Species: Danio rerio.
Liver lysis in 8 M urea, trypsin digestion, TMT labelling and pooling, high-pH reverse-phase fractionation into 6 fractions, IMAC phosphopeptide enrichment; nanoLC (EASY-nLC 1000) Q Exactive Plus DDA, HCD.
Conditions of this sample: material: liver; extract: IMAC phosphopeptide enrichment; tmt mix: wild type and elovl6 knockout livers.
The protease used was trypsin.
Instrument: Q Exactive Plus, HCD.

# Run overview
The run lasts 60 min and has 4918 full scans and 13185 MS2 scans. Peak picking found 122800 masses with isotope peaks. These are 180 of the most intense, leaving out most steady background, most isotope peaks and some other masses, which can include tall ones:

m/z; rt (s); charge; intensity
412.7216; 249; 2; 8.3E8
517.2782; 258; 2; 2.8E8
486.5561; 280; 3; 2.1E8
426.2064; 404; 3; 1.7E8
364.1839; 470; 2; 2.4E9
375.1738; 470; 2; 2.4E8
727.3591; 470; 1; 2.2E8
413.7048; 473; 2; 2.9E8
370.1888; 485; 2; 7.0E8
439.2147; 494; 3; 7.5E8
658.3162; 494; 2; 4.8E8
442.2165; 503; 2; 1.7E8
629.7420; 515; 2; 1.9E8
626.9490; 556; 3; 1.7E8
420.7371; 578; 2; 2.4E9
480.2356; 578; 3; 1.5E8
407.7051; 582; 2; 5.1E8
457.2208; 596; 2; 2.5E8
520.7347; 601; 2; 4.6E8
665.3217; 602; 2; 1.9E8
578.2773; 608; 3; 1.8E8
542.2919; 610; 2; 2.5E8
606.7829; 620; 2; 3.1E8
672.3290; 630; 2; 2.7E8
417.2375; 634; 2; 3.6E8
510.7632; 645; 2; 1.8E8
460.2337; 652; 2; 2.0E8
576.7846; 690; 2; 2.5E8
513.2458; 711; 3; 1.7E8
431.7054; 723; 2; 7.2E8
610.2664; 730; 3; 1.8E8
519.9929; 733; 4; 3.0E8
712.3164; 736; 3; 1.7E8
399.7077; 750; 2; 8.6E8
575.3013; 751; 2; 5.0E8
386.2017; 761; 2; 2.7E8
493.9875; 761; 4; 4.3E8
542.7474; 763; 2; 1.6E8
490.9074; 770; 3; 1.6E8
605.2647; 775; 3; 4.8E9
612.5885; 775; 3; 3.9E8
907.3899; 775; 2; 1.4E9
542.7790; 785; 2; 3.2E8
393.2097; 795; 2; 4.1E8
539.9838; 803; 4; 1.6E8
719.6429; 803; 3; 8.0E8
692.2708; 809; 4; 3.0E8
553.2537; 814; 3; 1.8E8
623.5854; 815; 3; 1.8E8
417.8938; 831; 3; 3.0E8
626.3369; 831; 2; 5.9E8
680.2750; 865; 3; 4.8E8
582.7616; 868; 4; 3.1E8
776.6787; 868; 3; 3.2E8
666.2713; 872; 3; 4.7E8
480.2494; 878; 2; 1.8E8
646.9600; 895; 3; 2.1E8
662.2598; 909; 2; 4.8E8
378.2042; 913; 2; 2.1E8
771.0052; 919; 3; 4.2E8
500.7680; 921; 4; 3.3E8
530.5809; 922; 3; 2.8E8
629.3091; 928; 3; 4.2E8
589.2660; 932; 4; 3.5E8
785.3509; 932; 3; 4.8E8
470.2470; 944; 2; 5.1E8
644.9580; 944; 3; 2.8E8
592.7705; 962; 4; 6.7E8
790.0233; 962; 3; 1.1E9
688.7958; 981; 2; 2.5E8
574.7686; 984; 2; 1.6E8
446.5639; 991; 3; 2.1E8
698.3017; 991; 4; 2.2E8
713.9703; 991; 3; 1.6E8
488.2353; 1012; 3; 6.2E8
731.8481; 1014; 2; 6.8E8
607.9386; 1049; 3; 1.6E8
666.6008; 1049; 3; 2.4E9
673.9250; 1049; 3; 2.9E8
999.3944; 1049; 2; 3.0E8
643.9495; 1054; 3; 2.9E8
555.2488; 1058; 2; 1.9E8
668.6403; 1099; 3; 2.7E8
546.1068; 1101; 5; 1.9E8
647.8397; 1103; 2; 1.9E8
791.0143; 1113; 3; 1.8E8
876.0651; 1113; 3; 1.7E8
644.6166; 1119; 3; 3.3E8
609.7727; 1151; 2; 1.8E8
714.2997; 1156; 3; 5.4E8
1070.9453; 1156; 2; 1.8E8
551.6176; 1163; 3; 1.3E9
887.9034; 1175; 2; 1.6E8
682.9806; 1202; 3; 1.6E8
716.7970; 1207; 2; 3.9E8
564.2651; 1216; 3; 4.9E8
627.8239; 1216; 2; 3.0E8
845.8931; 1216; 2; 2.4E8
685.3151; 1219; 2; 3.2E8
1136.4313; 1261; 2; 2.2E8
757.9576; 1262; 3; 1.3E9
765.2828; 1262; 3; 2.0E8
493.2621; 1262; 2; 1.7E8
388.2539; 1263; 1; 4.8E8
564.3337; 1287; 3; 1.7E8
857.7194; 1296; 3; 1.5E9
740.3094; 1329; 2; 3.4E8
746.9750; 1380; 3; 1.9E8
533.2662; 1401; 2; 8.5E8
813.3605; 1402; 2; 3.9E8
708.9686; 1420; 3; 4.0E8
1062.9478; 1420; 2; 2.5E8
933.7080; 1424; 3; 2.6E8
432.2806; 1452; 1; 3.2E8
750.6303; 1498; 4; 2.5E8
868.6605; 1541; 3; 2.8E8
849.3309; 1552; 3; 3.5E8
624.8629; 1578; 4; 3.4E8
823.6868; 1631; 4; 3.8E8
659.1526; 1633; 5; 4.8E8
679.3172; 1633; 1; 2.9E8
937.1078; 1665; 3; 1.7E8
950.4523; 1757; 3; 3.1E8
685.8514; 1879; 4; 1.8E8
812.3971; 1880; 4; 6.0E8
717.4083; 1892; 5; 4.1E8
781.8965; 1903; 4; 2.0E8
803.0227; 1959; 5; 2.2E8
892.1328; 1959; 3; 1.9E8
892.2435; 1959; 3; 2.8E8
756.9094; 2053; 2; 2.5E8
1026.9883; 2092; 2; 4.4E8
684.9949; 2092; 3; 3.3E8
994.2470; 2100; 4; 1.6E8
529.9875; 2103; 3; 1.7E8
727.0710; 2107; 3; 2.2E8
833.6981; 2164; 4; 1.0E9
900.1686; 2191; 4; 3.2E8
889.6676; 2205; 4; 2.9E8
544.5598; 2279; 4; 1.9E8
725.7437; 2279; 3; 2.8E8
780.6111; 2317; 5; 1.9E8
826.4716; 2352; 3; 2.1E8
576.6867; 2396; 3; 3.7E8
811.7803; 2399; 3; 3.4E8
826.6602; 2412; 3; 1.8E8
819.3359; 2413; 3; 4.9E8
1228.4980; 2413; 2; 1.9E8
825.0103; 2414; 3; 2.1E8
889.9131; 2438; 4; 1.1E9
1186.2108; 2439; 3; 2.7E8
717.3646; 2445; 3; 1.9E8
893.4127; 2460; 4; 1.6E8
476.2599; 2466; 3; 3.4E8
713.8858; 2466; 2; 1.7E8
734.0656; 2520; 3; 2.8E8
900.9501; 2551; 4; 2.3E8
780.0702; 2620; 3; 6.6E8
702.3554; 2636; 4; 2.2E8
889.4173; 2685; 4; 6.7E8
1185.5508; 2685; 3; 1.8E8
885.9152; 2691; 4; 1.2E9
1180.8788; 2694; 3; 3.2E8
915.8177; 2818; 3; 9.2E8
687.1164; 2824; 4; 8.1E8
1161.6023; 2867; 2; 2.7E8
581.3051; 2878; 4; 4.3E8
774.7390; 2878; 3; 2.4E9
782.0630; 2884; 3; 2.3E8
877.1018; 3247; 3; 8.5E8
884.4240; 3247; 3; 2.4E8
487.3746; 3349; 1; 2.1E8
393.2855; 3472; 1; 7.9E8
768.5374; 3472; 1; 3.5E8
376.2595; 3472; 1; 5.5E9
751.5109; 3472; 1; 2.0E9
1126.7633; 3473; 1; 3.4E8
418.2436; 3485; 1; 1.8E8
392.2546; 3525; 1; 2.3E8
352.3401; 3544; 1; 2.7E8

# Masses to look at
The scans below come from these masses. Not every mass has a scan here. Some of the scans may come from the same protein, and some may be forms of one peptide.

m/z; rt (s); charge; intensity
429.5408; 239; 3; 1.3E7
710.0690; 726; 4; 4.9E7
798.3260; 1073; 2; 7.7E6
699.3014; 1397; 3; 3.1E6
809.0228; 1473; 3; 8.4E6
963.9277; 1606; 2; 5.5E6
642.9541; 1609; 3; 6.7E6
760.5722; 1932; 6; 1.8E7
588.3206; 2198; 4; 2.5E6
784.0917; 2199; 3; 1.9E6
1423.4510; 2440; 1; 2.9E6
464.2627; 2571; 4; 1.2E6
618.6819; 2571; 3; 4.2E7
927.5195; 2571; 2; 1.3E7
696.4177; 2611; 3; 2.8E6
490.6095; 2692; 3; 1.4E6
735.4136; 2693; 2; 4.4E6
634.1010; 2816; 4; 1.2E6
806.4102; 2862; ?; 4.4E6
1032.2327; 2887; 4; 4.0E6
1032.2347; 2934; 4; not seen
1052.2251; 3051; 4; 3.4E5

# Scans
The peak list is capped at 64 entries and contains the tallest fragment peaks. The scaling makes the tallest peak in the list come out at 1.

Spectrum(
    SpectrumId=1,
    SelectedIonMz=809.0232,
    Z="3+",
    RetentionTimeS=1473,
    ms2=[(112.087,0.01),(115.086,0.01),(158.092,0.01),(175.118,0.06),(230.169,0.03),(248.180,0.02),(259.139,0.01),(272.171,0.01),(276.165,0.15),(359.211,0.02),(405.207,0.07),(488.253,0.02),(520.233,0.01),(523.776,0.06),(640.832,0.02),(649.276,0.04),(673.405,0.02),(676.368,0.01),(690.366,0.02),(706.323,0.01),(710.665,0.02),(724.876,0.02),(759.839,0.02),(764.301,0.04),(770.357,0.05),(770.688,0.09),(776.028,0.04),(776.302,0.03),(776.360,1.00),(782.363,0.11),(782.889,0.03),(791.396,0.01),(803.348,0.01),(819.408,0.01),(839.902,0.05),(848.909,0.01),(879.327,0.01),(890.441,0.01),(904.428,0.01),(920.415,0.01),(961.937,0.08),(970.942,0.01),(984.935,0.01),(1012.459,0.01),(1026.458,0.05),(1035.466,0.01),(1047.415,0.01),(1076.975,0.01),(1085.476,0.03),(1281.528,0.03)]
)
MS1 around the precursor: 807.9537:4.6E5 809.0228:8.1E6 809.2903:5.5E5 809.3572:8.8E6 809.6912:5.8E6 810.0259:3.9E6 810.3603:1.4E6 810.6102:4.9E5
Rank 1: [TMT6plex]-EEMSIARPHVS[Phospho]DDEDETR
Assignment confidence: secure, 99%
Assignments:
parent-H3PO4+++	776.360
y2	276.165
b15-H3PO4++	961.937
y3	405.207
b7++	523.776
y1	175.118
b16-H3PO4++	1026.458
b13-H3PO4++	839.902
y5	649.276
y6	764.301
intact tag	230.169
y11-H3PO4	1281.528
b9++	640.832
b11-H3PO4++	724.876
b1	359.211
b2	488.253
b10++	690.366
y4	520.233
b6	890.441
b14-H3PO4++	904.428
y7	879.327
y9-H3PO4	1047.415
b17-H3PO4++	1076.975
imm R-NH3	112.087
b5	819.408
y17-H3PO4++	984.935
y1-NH3	158.092
y16-H3PO4++	920.415
parent-NH3+++	803.348
y2-NH3	259.139
b4	706.323

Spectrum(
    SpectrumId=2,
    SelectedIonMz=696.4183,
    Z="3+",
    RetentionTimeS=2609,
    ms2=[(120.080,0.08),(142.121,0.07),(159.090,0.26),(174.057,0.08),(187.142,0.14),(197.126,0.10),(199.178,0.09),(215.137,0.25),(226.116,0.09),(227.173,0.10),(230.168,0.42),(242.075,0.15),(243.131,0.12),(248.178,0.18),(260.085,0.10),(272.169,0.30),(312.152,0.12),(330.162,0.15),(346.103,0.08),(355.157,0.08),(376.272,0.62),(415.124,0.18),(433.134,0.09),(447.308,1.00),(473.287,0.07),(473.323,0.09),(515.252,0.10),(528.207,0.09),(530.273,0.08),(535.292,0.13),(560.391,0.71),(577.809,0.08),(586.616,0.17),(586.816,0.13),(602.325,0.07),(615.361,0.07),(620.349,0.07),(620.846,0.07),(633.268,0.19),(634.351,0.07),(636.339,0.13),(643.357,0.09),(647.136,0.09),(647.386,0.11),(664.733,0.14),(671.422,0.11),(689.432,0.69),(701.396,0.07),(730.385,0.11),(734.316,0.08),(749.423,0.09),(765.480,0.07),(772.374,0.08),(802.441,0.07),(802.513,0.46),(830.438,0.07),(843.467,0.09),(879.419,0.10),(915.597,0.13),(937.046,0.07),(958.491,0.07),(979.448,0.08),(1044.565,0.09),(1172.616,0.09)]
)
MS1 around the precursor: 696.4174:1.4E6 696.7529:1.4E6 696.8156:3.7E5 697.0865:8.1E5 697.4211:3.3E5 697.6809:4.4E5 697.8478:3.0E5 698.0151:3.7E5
Rank 1: LTDLDK[TMT6plex]EQLLEIAK[TMT6plex]
Assignment confidence: secure, 99%
Assignments:
y2	447.308
y3	560.391
y4	689.432
y1	376.272
y5	802.513
intact tag	230.168
b2	215.137
b3	330.162
a2	187.142
b8++	586.816
y6	915.597
int LE	243.131
b3-H2O	312.152
y4-H2O	671.422
int DK[TMT6plex]EQ	730.385
b2-H2O	197.126
int LL	227.173
b8	1172.616
b7	1044.565
b9++	643.357
int LL-CO	199.178
b8-H2O++	577.809
int DK[TMT6plex]E	602.325
y9++	765.480
int DLDK[TMT6plex]	701.396
int DK[TMT6plex]	473.287
b9-H2O++	634.351
y12++	937.046
int K[TMT6plex]EQ	615.361

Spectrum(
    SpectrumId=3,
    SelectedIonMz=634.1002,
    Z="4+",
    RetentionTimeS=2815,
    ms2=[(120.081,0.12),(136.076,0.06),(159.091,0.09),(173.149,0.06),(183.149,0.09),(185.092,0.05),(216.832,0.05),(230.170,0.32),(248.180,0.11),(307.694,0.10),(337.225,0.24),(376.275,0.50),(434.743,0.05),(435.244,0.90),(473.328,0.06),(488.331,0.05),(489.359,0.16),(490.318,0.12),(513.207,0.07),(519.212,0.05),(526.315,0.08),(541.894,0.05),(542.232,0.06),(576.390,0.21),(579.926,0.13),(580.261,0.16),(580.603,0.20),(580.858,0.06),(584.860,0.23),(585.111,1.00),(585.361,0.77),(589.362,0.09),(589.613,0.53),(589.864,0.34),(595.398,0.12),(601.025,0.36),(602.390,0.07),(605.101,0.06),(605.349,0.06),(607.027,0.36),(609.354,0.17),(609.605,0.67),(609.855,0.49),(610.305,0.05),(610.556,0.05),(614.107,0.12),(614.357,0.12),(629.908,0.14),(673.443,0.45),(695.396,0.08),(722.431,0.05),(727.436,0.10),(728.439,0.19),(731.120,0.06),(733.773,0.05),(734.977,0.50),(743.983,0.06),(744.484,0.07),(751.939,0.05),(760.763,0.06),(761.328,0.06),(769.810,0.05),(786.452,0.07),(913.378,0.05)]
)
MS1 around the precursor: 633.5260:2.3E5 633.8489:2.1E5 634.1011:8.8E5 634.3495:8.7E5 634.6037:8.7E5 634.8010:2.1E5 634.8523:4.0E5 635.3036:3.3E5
Rank 1: [TMT6plex]-LDRWS[Phospho]PIS[Phospho]TIK[TMT6plex]IEK[TMT6plex]
Assignment confidence: favoured, 80%
Alternatives: another sequence or form, outside chance, 20%
Assignments:
b5-H3PO4++	435.244
parent-H3PO4++++	609.605
y9-H3PO4++	734.977
y1	376.275
parent-H3PO4++++ 13C	609.855
intact tag	230.170
y7-H3PO4++	629.908
y6++	595.398
b3++	307.694
imm W	159.091
y4++	488.331

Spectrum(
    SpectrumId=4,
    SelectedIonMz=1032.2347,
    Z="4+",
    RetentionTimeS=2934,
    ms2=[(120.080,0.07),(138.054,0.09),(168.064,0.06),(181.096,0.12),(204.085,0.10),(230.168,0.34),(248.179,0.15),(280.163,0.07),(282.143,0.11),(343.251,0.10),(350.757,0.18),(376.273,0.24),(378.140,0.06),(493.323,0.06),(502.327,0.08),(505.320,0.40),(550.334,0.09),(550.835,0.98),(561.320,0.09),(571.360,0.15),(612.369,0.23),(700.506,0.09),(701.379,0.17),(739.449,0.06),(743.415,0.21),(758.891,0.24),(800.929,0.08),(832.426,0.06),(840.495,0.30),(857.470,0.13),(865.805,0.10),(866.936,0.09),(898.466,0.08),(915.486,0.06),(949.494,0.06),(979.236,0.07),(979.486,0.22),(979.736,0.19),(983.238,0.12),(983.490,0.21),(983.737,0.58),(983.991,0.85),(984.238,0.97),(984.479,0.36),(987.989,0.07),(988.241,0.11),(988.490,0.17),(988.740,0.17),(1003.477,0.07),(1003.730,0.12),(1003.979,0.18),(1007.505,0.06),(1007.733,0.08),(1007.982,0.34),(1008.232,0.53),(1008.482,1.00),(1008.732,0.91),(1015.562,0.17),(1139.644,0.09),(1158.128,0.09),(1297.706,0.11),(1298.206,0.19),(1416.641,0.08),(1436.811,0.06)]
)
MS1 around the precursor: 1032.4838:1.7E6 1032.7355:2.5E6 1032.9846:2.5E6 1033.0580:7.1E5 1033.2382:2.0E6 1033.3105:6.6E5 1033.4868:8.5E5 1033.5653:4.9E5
Rank 1: [TMT6plex]-LK[TMT6plex]PTSNGEDDFS[Phospho]GEDS[Phospho]DLDFDVDK[TMT6plex]FEK[TMT6plex]
Assignment confidence: favoured, 65%
Alternatives: [TMT6plex]-LK[TMT6plex]PTS[Phospho]NGEDDFSGEDS[Phospho]DLDFDVDK[TMT6plex]FEK[TMT6plex], outside chance, 10%; [TMT6plex]-LK[TMT6plex]PT[Phospho]SNGEDDFSGEDS[Phospho]DLDFDVDK[TMT6plex]FEK[TMT6plex], outside chance, 5%; another sequence or form, outside chance, 20%
Same sequence; the site is what is uncertain.
Assignments (top candidate):
parent-H3PO4++++ 13C3	1008.482
parent-H3PO4++++ 13C2	1008.232
intact tag	230.168
parent-H3PO4++++ 13C	1007.982
y1	376.273
y6++	612.369
y8++	743.415
b2++	350.757
y10++	857.470
b1	343.251
b2	700.506
y9++	800.929
parent-H3PO4++++	1007.733
imm F	120.080
y12-H3PO4++	949.494
b5++	493.323

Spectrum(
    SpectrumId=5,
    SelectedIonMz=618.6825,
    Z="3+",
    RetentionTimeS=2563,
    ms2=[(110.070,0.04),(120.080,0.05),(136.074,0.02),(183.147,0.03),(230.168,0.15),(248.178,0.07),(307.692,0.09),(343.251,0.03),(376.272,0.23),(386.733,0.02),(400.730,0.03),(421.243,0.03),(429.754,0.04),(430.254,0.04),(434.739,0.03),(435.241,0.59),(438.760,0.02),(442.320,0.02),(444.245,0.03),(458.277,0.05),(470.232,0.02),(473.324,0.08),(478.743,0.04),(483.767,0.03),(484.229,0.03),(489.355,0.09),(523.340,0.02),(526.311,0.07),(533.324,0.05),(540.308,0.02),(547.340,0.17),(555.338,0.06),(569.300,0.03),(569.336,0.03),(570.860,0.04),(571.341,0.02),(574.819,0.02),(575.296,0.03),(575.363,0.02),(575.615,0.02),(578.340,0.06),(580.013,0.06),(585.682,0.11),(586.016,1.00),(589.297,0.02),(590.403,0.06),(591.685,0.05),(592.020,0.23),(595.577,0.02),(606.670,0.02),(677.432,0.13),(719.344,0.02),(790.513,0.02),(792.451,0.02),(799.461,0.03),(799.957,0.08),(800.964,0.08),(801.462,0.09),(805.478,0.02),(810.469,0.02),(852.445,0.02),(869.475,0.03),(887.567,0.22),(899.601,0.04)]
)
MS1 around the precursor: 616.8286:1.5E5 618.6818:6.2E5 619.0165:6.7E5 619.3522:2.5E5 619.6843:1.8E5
Rank 1: [TMT6plex]-LDRWS[Phospho]PISTIK[TMT6plex]
Assignment confidence: secure, 99%
Assignments:
parent-H3PO4+++	586.016
b5-H3PO4++	435.241
y1	376.272
y6	887.567
intact tag	230.168
y4	677.432
y2	489.355
b3++	307.692
y3	590.403
b2	458.277
b1	343.251
b4++	400.730
b6-H3PO4++	483.767
b5-H3PO4	869.475
b5++	484.229
b7-H3PO4++	540.308
b7++	589.297
y5	790.513

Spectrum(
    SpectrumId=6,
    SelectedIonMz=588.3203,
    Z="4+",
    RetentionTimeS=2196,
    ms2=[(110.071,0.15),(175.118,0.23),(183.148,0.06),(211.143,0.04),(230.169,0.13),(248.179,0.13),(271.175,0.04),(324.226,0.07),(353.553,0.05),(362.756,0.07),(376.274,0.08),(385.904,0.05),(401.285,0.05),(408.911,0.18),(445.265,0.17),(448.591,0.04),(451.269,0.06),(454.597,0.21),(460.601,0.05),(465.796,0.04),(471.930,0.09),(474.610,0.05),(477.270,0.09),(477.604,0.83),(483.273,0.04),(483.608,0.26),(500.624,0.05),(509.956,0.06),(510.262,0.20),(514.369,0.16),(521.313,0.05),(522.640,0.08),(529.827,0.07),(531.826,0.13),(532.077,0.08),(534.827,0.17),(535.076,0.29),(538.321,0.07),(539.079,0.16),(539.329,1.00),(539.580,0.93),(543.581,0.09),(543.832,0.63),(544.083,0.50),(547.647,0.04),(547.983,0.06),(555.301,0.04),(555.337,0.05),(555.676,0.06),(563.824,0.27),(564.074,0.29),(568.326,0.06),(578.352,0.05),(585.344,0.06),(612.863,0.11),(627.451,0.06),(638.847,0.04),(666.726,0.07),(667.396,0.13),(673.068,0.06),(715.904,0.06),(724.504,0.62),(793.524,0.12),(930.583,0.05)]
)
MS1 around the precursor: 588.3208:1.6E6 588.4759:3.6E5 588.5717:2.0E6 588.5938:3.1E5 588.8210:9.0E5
Rank 1: [TMT6plex]-WK[TMT6plex]REPS[Phospho]HS[Phospho]PILILR
Assignment confidence: secure, 99%
Assignments:
y6	724.504
parent-H3PO4++++ 13C	564.074
parent-H3PO4++++	563.824
y1	175.118
y4	514.369
imm H	110.071
intact tag	230.169
y7-H3PO4	793.524
b6-H3PO4++	612.863
y6++	362.756
b4++	529.827
int PIL	324.226
y5	627.451
y8-H3PO4	930.583
b5+++	385.904
b5++	578.352
b4+++	353.553
b4-NH3++	521.313
y3	401.285
y8-H3PO4++	465.796
y2-NH3	271.175

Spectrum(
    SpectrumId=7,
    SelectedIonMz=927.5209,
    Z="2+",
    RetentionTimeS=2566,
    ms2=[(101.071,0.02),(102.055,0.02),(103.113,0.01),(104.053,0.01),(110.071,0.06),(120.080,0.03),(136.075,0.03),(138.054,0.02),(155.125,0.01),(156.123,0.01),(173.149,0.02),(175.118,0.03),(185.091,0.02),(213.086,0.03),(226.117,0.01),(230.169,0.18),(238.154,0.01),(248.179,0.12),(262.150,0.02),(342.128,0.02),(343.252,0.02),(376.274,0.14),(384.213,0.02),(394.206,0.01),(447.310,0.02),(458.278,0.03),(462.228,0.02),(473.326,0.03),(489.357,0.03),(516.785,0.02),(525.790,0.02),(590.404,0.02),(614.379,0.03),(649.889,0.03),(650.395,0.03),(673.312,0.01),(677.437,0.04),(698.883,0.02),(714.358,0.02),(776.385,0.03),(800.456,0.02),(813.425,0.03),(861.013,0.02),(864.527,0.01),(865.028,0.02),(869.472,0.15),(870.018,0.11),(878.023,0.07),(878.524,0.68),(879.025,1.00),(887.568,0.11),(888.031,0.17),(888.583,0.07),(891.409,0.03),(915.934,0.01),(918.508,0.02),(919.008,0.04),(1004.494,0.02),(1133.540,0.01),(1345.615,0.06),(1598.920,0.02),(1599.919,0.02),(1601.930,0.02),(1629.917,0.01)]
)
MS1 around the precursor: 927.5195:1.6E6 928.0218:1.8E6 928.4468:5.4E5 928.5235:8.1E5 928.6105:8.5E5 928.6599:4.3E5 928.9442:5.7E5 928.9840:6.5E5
Same neutral mass as scan 5, in a different charge state and at about the same time. The peaks in common include scan 5's b1, b2, y1, y2, y3, y4 and y6.
Rank 1: [TMT6plex]-LDRWS[Phospho]PISTIK[TMT6plex]
Assignment confidence: secure, 99%
Assignments:
parent-H3PO4++ 13C	879.025
parent-H3PO4++	878.524
intact tag	230.169
b5-H3PO4	869.472
y1	376.274
y6	887.568
parent-NH3++	919.008
y4	677.437
y9-H3PO4++ 13C	650.395
y9-H3PO4++	649.889
b2	458.278
y2	489.357
b3	614.379
parent-H2O++	918.508
y3	590.404
y9++	698.883
b4	800.456
b1	343.252

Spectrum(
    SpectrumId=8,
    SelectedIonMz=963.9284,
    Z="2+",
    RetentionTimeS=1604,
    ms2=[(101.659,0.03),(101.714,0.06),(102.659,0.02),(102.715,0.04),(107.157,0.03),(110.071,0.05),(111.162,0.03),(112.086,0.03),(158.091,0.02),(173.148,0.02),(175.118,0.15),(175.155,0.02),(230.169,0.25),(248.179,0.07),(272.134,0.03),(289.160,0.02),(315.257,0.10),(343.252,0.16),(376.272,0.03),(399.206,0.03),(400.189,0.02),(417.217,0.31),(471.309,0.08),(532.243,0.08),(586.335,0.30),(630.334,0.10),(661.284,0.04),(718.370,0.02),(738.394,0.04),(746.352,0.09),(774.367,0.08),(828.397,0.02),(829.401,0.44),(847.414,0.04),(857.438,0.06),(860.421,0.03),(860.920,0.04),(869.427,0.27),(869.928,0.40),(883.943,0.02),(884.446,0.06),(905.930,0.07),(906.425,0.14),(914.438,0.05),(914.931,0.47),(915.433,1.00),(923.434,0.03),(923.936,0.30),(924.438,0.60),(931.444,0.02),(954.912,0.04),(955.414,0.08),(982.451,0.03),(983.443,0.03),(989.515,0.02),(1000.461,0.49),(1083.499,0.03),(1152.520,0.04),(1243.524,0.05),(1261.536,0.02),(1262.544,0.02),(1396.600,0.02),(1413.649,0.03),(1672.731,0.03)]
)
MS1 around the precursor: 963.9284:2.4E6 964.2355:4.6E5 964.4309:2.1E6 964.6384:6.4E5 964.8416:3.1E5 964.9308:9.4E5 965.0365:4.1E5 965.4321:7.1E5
Rank 1: [TMT6plex]-IQDC[Carbamidomethyl]T[Phospho]PELEDQNR
Assignment confidence: secure, 99%
Assignments:
parent-H3PO4++ 13C	915.433
y8	1000.461
parent-H3PO4++	914.931
b5-H3PO4	829.401
y3	417.217
b3	586.335
intact tag	230.169
b1	343.252
y1	175.118
a1	315.257
b2	471.309
y4	532.243
parent-NH3++	955.414
y6	774.367
y10-H3PO4	1243.524
y5	661.284
parent-H2O++	954.912
y9-H3PO4	1083.499
imm R-NH3	112.086
y8-NH3	983.443
y8-H2O	982.451
y2-NH3	272.134
y3-H2O	399.206
y3-NH3	400.189
y1-NH3	158.091
y2	289.160

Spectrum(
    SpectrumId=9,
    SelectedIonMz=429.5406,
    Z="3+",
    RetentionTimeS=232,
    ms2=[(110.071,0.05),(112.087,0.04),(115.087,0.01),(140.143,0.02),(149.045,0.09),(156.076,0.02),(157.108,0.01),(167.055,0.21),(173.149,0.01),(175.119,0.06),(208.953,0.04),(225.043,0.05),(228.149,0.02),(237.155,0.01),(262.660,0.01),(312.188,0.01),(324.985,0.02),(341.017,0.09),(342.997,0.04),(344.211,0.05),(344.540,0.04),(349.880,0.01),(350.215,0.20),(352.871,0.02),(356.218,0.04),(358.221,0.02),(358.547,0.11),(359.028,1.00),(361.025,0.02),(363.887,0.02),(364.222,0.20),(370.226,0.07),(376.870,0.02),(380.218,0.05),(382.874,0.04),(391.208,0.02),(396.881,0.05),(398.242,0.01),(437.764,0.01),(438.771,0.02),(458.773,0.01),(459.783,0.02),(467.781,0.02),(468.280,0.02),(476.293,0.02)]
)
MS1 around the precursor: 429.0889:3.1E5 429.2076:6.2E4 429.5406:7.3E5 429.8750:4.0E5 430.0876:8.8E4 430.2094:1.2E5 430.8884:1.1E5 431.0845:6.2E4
Rank 1: [TMT6plex]-S[Phospho]RS[Phospho]VHRR
Assignment confidence: uncertain, 40%
Alternatives: another sequence or form, uncertain, 60%
Assignments:
y1	175.119
imm H	110.071
parent-H3PO4+++	396.881
imm R-NH3	112.087
b2-H3PO4++	228.149
y3	468.280
y1-H2O	157.108

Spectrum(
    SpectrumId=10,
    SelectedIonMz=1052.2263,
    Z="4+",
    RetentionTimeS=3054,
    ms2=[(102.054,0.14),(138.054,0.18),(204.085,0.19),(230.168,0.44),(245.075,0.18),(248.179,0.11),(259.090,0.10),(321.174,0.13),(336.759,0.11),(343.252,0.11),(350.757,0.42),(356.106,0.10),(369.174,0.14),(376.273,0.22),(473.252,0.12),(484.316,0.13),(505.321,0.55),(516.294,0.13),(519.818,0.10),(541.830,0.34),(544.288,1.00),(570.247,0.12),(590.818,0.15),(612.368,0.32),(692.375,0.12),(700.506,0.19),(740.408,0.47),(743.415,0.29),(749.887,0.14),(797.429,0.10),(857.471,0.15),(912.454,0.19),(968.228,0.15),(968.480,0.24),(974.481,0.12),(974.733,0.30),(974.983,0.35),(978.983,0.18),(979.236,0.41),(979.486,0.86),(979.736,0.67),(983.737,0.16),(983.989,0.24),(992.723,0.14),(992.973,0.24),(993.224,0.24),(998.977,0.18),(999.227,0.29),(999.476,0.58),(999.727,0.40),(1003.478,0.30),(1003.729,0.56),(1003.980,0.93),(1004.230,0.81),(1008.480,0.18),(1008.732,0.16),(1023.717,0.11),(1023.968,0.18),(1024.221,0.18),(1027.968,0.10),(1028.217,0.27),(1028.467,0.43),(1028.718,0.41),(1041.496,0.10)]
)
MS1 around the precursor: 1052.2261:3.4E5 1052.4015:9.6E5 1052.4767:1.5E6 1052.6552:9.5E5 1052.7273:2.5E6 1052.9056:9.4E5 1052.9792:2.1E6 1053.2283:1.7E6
Rank 1: [TMT6plex]-LK[TMT6plex]PTS[Phospho]NGEDDFS[Phospho]GEDS[Phospho]DLDFDVDK[TMT6plex]FEK[TMT6plex]
Assignment confidence: uncertain, 50%
Alternatives: [TMT6plex]-LK[TMT6plex]PT[Phospho]SNGEDDFS[Phospho]GEDS[Phospho]DLDFDVDK[TMT6plex]FEK[TMT6plex], outside chance, 25%; [TMT6plex]-LK[TMT6plex]PT[Phospho]S[Phospho]NGEDDFS[Phospho]GEDSDLDFDVDK[TMT6plex]FEK[TMT6plex], outside chance, 5%; another sequence or form, outside chance, 20%
Same sequence; the site is what is uncertain.
Assignments (top candidate):
intact tag	230.168
b2++	350.757
y6++	612.368
y8++	743.415
y1	376.273
b2	700.506
y10++	857.471
imm E	102.054
b5-H3PO4++	484.316
b1	343.252

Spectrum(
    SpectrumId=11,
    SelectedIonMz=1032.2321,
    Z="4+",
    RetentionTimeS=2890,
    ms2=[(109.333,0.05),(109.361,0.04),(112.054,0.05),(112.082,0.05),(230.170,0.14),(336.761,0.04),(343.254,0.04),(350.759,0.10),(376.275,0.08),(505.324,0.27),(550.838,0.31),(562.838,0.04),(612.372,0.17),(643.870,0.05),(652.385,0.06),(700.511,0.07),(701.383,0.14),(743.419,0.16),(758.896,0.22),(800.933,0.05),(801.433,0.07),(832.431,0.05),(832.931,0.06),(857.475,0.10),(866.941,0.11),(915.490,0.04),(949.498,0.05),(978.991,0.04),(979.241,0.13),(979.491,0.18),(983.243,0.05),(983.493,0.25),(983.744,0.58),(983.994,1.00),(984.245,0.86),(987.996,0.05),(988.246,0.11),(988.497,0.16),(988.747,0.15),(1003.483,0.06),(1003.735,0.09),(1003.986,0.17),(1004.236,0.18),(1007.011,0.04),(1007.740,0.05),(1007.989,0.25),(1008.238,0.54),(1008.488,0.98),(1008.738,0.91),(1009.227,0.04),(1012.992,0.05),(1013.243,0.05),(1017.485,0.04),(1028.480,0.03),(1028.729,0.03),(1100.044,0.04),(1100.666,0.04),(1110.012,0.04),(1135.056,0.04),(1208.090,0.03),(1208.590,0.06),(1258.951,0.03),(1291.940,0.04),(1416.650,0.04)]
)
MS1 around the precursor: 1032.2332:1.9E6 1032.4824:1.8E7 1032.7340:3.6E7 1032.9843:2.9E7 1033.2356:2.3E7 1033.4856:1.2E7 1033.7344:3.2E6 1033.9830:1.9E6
Rank 1: [TMT6plex]-LK[TMT6plex]PTS[Phospho]NGEDDFSGEDS[Phospho]DLDFDVDK[TMT6plex]FEK[TMT6plex]
Assignment confidence: outside chance, 35%
Alternatives: [TMT6plex]-LK[TMT6plex]PTSNGEDDFS[Phospho]GEDS[Phospho]DLDFDVDK[TMT6plex]FEK[TMT6plex], outside chance, 25%; [TMT6plex]-LK[TMT6plex]PT[Phospho]SNGEDDFSGEDS[Phospho]DLDFDVDK[TMT6plex]FEK[TMT6plex], outside chance, 25%
Same sequence; the site is what is uncertain.
Assignments (top candidate):
y6++	612.372
y8++	743.419
intact tag	230.170
b2++	350.759
y10++	857.475
y1	376.275
y9++ 13C	801.433
b2	700.511
y3	652.385
y9++	800.933
parent-H3PO4++++	1007.740
y12-H3PO4++	949.498
y13-H3PO4++	1007.011
y15-H3PO4++	1100.044
b1	343.254
y5++	562.838

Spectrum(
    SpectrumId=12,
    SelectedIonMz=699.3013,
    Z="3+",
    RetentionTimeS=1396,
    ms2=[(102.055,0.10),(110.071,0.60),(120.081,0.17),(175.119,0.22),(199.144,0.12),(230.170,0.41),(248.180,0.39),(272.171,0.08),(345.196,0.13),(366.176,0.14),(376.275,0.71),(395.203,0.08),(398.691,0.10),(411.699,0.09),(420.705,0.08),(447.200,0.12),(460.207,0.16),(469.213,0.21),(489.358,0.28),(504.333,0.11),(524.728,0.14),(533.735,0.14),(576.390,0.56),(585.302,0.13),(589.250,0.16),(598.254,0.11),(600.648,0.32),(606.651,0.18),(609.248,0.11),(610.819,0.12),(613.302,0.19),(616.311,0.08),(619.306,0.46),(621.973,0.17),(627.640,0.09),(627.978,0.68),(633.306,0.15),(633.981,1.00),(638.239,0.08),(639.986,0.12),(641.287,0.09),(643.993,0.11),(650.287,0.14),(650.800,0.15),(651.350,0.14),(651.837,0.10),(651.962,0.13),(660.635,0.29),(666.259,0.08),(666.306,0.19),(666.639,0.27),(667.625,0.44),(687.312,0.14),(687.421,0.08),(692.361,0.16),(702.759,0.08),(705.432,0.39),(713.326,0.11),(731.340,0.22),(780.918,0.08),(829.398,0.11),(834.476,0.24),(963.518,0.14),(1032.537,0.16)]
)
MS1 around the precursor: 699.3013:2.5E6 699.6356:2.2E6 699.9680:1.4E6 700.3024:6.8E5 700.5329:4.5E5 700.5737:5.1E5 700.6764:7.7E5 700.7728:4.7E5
Rank 1: [TMT6plex]-DT[Phospho]TSDHS[Phospho]EEESLK[TMT6plex]
Assignment confidence: uncertain, 55%
Alternatives: [TMT6plex]-DTT[Phospho]SDHS[Phospho]EEESLK[TMT6plex], outside chance, 25%; [TMT6plex]-DTTS[Phospho]DHS[Phospho]EEESLK[TMT6plex], outside chance, 15%
Same sequence; the site is what is uncertain.
Assignments (top candidate):
y1	376.275
imm H	110.071
y3	576.390
intact tag	230.170
y4	705.432
y2	489.358
parent-H3PO4+++	666.639
y5	834.476
b5-H3PO4	731.340
y7-H3PO4	1032.537
y6	963.518
y8-H3PO4++	585.302
b1	345.196
b3-H2O	609.248
imm E	102.055
y4-H2O	687.421
b4-H3PO4	616.311

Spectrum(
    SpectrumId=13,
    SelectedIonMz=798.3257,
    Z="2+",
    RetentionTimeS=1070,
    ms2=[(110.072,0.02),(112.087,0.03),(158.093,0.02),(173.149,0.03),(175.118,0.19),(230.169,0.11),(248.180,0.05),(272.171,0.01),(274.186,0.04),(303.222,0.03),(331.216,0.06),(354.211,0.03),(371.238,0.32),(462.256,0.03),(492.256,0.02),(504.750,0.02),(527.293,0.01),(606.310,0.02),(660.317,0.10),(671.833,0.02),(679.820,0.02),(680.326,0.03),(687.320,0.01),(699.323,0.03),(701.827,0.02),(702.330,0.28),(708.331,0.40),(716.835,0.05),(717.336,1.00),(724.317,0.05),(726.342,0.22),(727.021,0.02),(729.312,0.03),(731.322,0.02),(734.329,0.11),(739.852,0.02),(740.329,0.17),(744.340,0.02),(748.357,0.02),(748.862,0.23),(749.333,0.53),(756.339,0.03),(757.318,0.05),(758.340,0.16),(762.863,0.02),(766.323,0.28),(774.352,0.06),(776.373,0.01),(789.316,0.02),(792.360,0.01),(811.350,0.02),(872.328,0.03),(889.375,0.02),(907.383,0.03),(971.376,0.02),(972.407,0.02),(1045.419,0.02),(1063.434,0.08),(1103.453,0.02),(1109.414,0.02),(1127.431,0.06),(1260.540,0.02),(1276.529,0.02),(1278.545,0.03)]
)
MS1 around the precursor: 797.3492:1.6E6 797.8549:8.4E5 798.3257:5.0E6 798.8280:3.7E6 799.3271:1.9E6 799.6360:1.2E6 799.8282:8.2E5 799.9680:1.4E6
Rank 1: [TMT6plex]-TMM[Oxidation]DSC[Carbamidomethyl]SS[Phospho]PVR
Assignment confidence: probable, 85%
Alternatives: [TMT6plex]-TMM[Oxidation]DSC[Carbamidomethyl]S[Phospho]SPVR, outside chance, 10%
Same sequence; the site is what is uncertain.
Assignments (top candidate):
parent-H3PO4++	749.333
y3	371.238
parent-CH4SO++	766.323
y1	175.118
intact tag	230.169
b4-CH4SO	660.317
y7-H3PO4	774.352
b8-H3PO4	1127.431
b1	331.216
b4	724.317
y2	274.186
a1	303.222
y7	872.328
b2	462.256
imm R-NH3	112.087
b6-CH4SO	907.383
y3-NH3	354.211
parent-H2O++	789.316
b6	971.376
y8-H3PO4	889.375
y1-NH3	158.093
b5	811.350
y5-H3PO4	527.293
y6-H3PO4	687.320

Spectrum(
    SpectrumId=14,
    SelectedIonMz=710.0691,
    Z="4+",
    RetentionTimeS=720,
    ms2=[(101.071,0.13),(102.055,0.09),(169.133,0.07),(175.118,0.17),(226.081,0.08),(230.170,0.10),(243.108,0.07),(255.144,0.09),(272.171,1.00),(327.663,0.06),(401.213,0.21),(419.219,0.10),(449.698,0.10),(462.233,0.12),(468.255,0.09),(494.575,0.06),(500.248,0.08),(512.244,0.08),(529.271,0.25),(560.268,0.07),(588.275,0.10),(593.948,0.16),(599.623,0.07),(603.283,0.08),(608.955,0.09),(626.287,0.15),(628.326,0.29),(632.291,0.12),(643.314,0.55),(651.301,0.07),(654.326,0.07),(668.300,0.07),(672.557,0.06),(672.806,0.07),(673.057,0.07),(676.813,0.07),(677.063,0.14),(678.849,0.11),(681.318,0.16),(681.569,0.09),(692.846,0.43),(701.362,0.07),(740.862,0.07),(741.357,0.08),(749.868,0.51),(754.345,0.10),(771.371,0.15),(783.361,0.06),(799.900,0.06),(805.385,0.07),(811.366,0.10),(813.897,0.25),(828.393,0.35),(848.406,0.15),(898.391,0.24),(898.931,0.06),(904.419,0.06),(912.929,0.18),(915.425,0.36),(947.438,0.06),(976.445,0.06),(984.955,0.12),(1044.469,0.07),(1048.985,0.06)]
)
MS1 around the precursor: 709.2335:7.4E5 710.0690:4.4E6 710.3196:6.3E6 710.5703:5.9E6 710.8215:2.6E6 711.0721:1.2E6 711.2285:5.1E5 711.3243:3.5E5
Rank 1: no reliable match

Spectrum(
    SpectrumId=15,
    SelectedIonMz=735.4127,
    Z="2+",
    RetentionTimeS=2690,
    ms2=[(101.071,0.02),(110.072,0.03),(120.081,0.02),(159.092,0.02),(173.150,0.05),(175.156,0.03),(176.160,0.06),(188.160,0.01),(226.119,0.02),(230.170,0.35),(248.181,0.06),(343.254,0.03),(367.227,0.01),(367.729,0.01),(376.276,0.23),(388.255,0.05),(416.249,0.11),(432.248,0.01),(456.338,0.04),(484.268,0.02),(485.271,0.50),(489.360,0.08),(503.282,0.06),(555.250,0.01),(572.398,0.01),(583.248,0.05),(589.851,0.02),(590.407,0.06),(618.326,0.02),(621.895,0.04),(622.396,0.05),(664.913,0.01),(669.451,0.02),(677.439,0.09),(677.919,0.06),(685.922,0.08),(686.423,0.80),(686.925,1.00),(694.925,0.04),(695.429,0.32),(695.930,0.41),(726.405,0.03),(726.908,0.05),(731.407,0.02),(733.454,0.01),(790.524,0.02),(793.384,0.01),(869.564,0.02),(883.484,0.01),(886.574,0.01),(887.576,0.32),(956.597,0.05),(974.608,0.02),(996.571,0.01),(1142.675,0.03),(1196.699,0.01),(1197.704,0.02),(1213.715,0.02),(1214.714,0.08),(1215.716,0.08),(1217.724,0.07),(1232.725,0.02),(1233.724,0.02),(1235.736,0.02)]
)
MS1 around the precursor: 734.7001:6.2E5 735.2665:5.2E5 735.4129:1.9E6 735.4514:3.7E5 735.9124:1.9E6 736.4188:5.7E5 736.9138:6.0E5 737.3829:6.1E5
Against scan 5, the neutral mass is about 384.21 Da lighter. Shared peaks include that scan's y1, y2, y3, y4, y5 and y6.
Rank 1: [TMT6plex]-WS[Phospho]PISTIK[TMT6plex]
Assignment confidence: secure, 99%
Assignments:
parent-H3PO4++ 13C	686.925
parent-H3PO4++	686.423
b2-H3PO4	485.271
intact tag	230.170
y6	887.576
y1	376.276
b1	416.249
y4	677.439
y2	489.360
y3	590.407
y7-H3PO4	956.597
b2	583.248
a1	388.255
parent-H2O++ 13C	726.908
parent-H2O++	726.405
y6-H2O	869.564
imm W	159.092
y5	790.524
b4	793.384
b6-H3PO4	883.484
b7-H3PO4	996.571
y3-H2O	572.398
a2	555.250

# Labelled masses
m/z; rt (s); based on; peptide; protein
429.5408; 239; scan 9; [TMT6plex]-S[Phospho]RS[Phospho]VHRR (only a guess); sona, if the peptide is right
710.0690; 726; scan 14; no label; -
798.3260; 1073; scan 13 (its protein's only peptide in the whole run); [TMT6plex]-TMM[Oxidation]DSC[Carbamidomethyl]SS[Phospho]PVR (site uncertain); greb1l (rests on one peptide)
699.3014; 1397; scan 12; [TMT6plex]-DT[Phospho]TSDHS[Phospho]EEESLK[TMT6plex] (site uncertain); sona
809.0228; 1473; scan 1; [TMT6plex]-EEMSIARPHVS[Phospho]DDEDETR; sona
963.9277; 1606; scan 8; [TMT6plex]-IQDC[Carbamidomethyl]T[Phospho]PELEDQNR; sona
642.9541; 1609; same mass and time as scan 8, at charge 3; [TMT6plex]-IQDC[Carbamidomethyl]T[Phospho]PELEDQNR; sona
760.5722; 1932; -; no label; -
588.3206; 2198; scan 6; [TMT6plex]-WK[TMT6plex]REPS[Phospho]HS[Phospho]PILILR; sona
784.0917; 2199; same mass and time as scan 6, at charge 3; [TMT6plex]-WK[TMT6plex]REPS[Phospho]HS[Phospho]PILILR; sona
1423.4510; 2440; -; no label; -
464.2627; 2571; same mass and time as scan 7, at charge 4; [TMT6plex]-LDRWS[Phospho]PISTIK[TMT6plex]; sona
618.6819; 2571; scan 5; [TMT6plex]-LDRWS[Phospho]PISTIK[TMT6plex]; sona
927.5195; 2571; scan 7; [TMT6plex]-LDRWS[Phospho]PISTIK[TMT6plex]; sona
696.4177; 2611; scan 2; LTDLDK[TMT6plex]EQLLEIAK[TMT6plex]; sona
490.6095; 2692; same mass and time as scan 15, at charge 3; [TMT6plex]-WS[Phospho]PISTIK[TMT6plex]; sona
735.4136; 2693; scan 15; [TMT6plex]-WS[Phospho]PISTIK[TMT6plex]; sona
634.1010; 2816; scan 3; [TMT6plex]-LDRWS[Phospho]PIS[Phospho]TIK[TMT6plex]IEK[TMT6plex] (uncertain); sona, if the peptide is right
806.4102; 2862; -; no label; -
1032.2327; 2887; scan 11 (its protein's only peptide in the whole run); [TMT6plex]-LK[TMT6plex]PTS[Phospho]NGEDDFSGEDS[Phospho]DLDFDVDK[TMT6plex]FEK[TMT6plex] (site uncertain); mphosph10 (rests on one peptide)
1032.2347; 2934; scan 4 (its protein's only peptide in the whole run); [TMT6plex]-LK[TMT6plex]PTSNGEDDFS[Phospho]GEDS[Phospho]DLDFDVDK[TMT6plex]FEK[TMT6plex] (site uncertain); mphosph10 (rests on one peptide)
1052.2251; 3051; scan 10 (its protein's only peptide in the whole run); [TMT6plex]-LK[TMT6plex]PTS[Phospho]NGEDDFS[Phospho]GEDS[Phospho]DLDFDVDK[TMT6plex]FEK[TMT6plex] (site uncertain); mphosph10 (rests on one peptide)

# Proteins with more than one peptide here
- Scans 1, 2, 5, 6, 7, 8, 12 and 15: 7 peptides of Si:dkey-67c22.2 (sona, A0A8N7UZ56). These scans cover residues 163-173, 177-202, 861-874, 893-906 and 1052-1069 of its 1069 residues. Scans 3 and 9 may belong here too.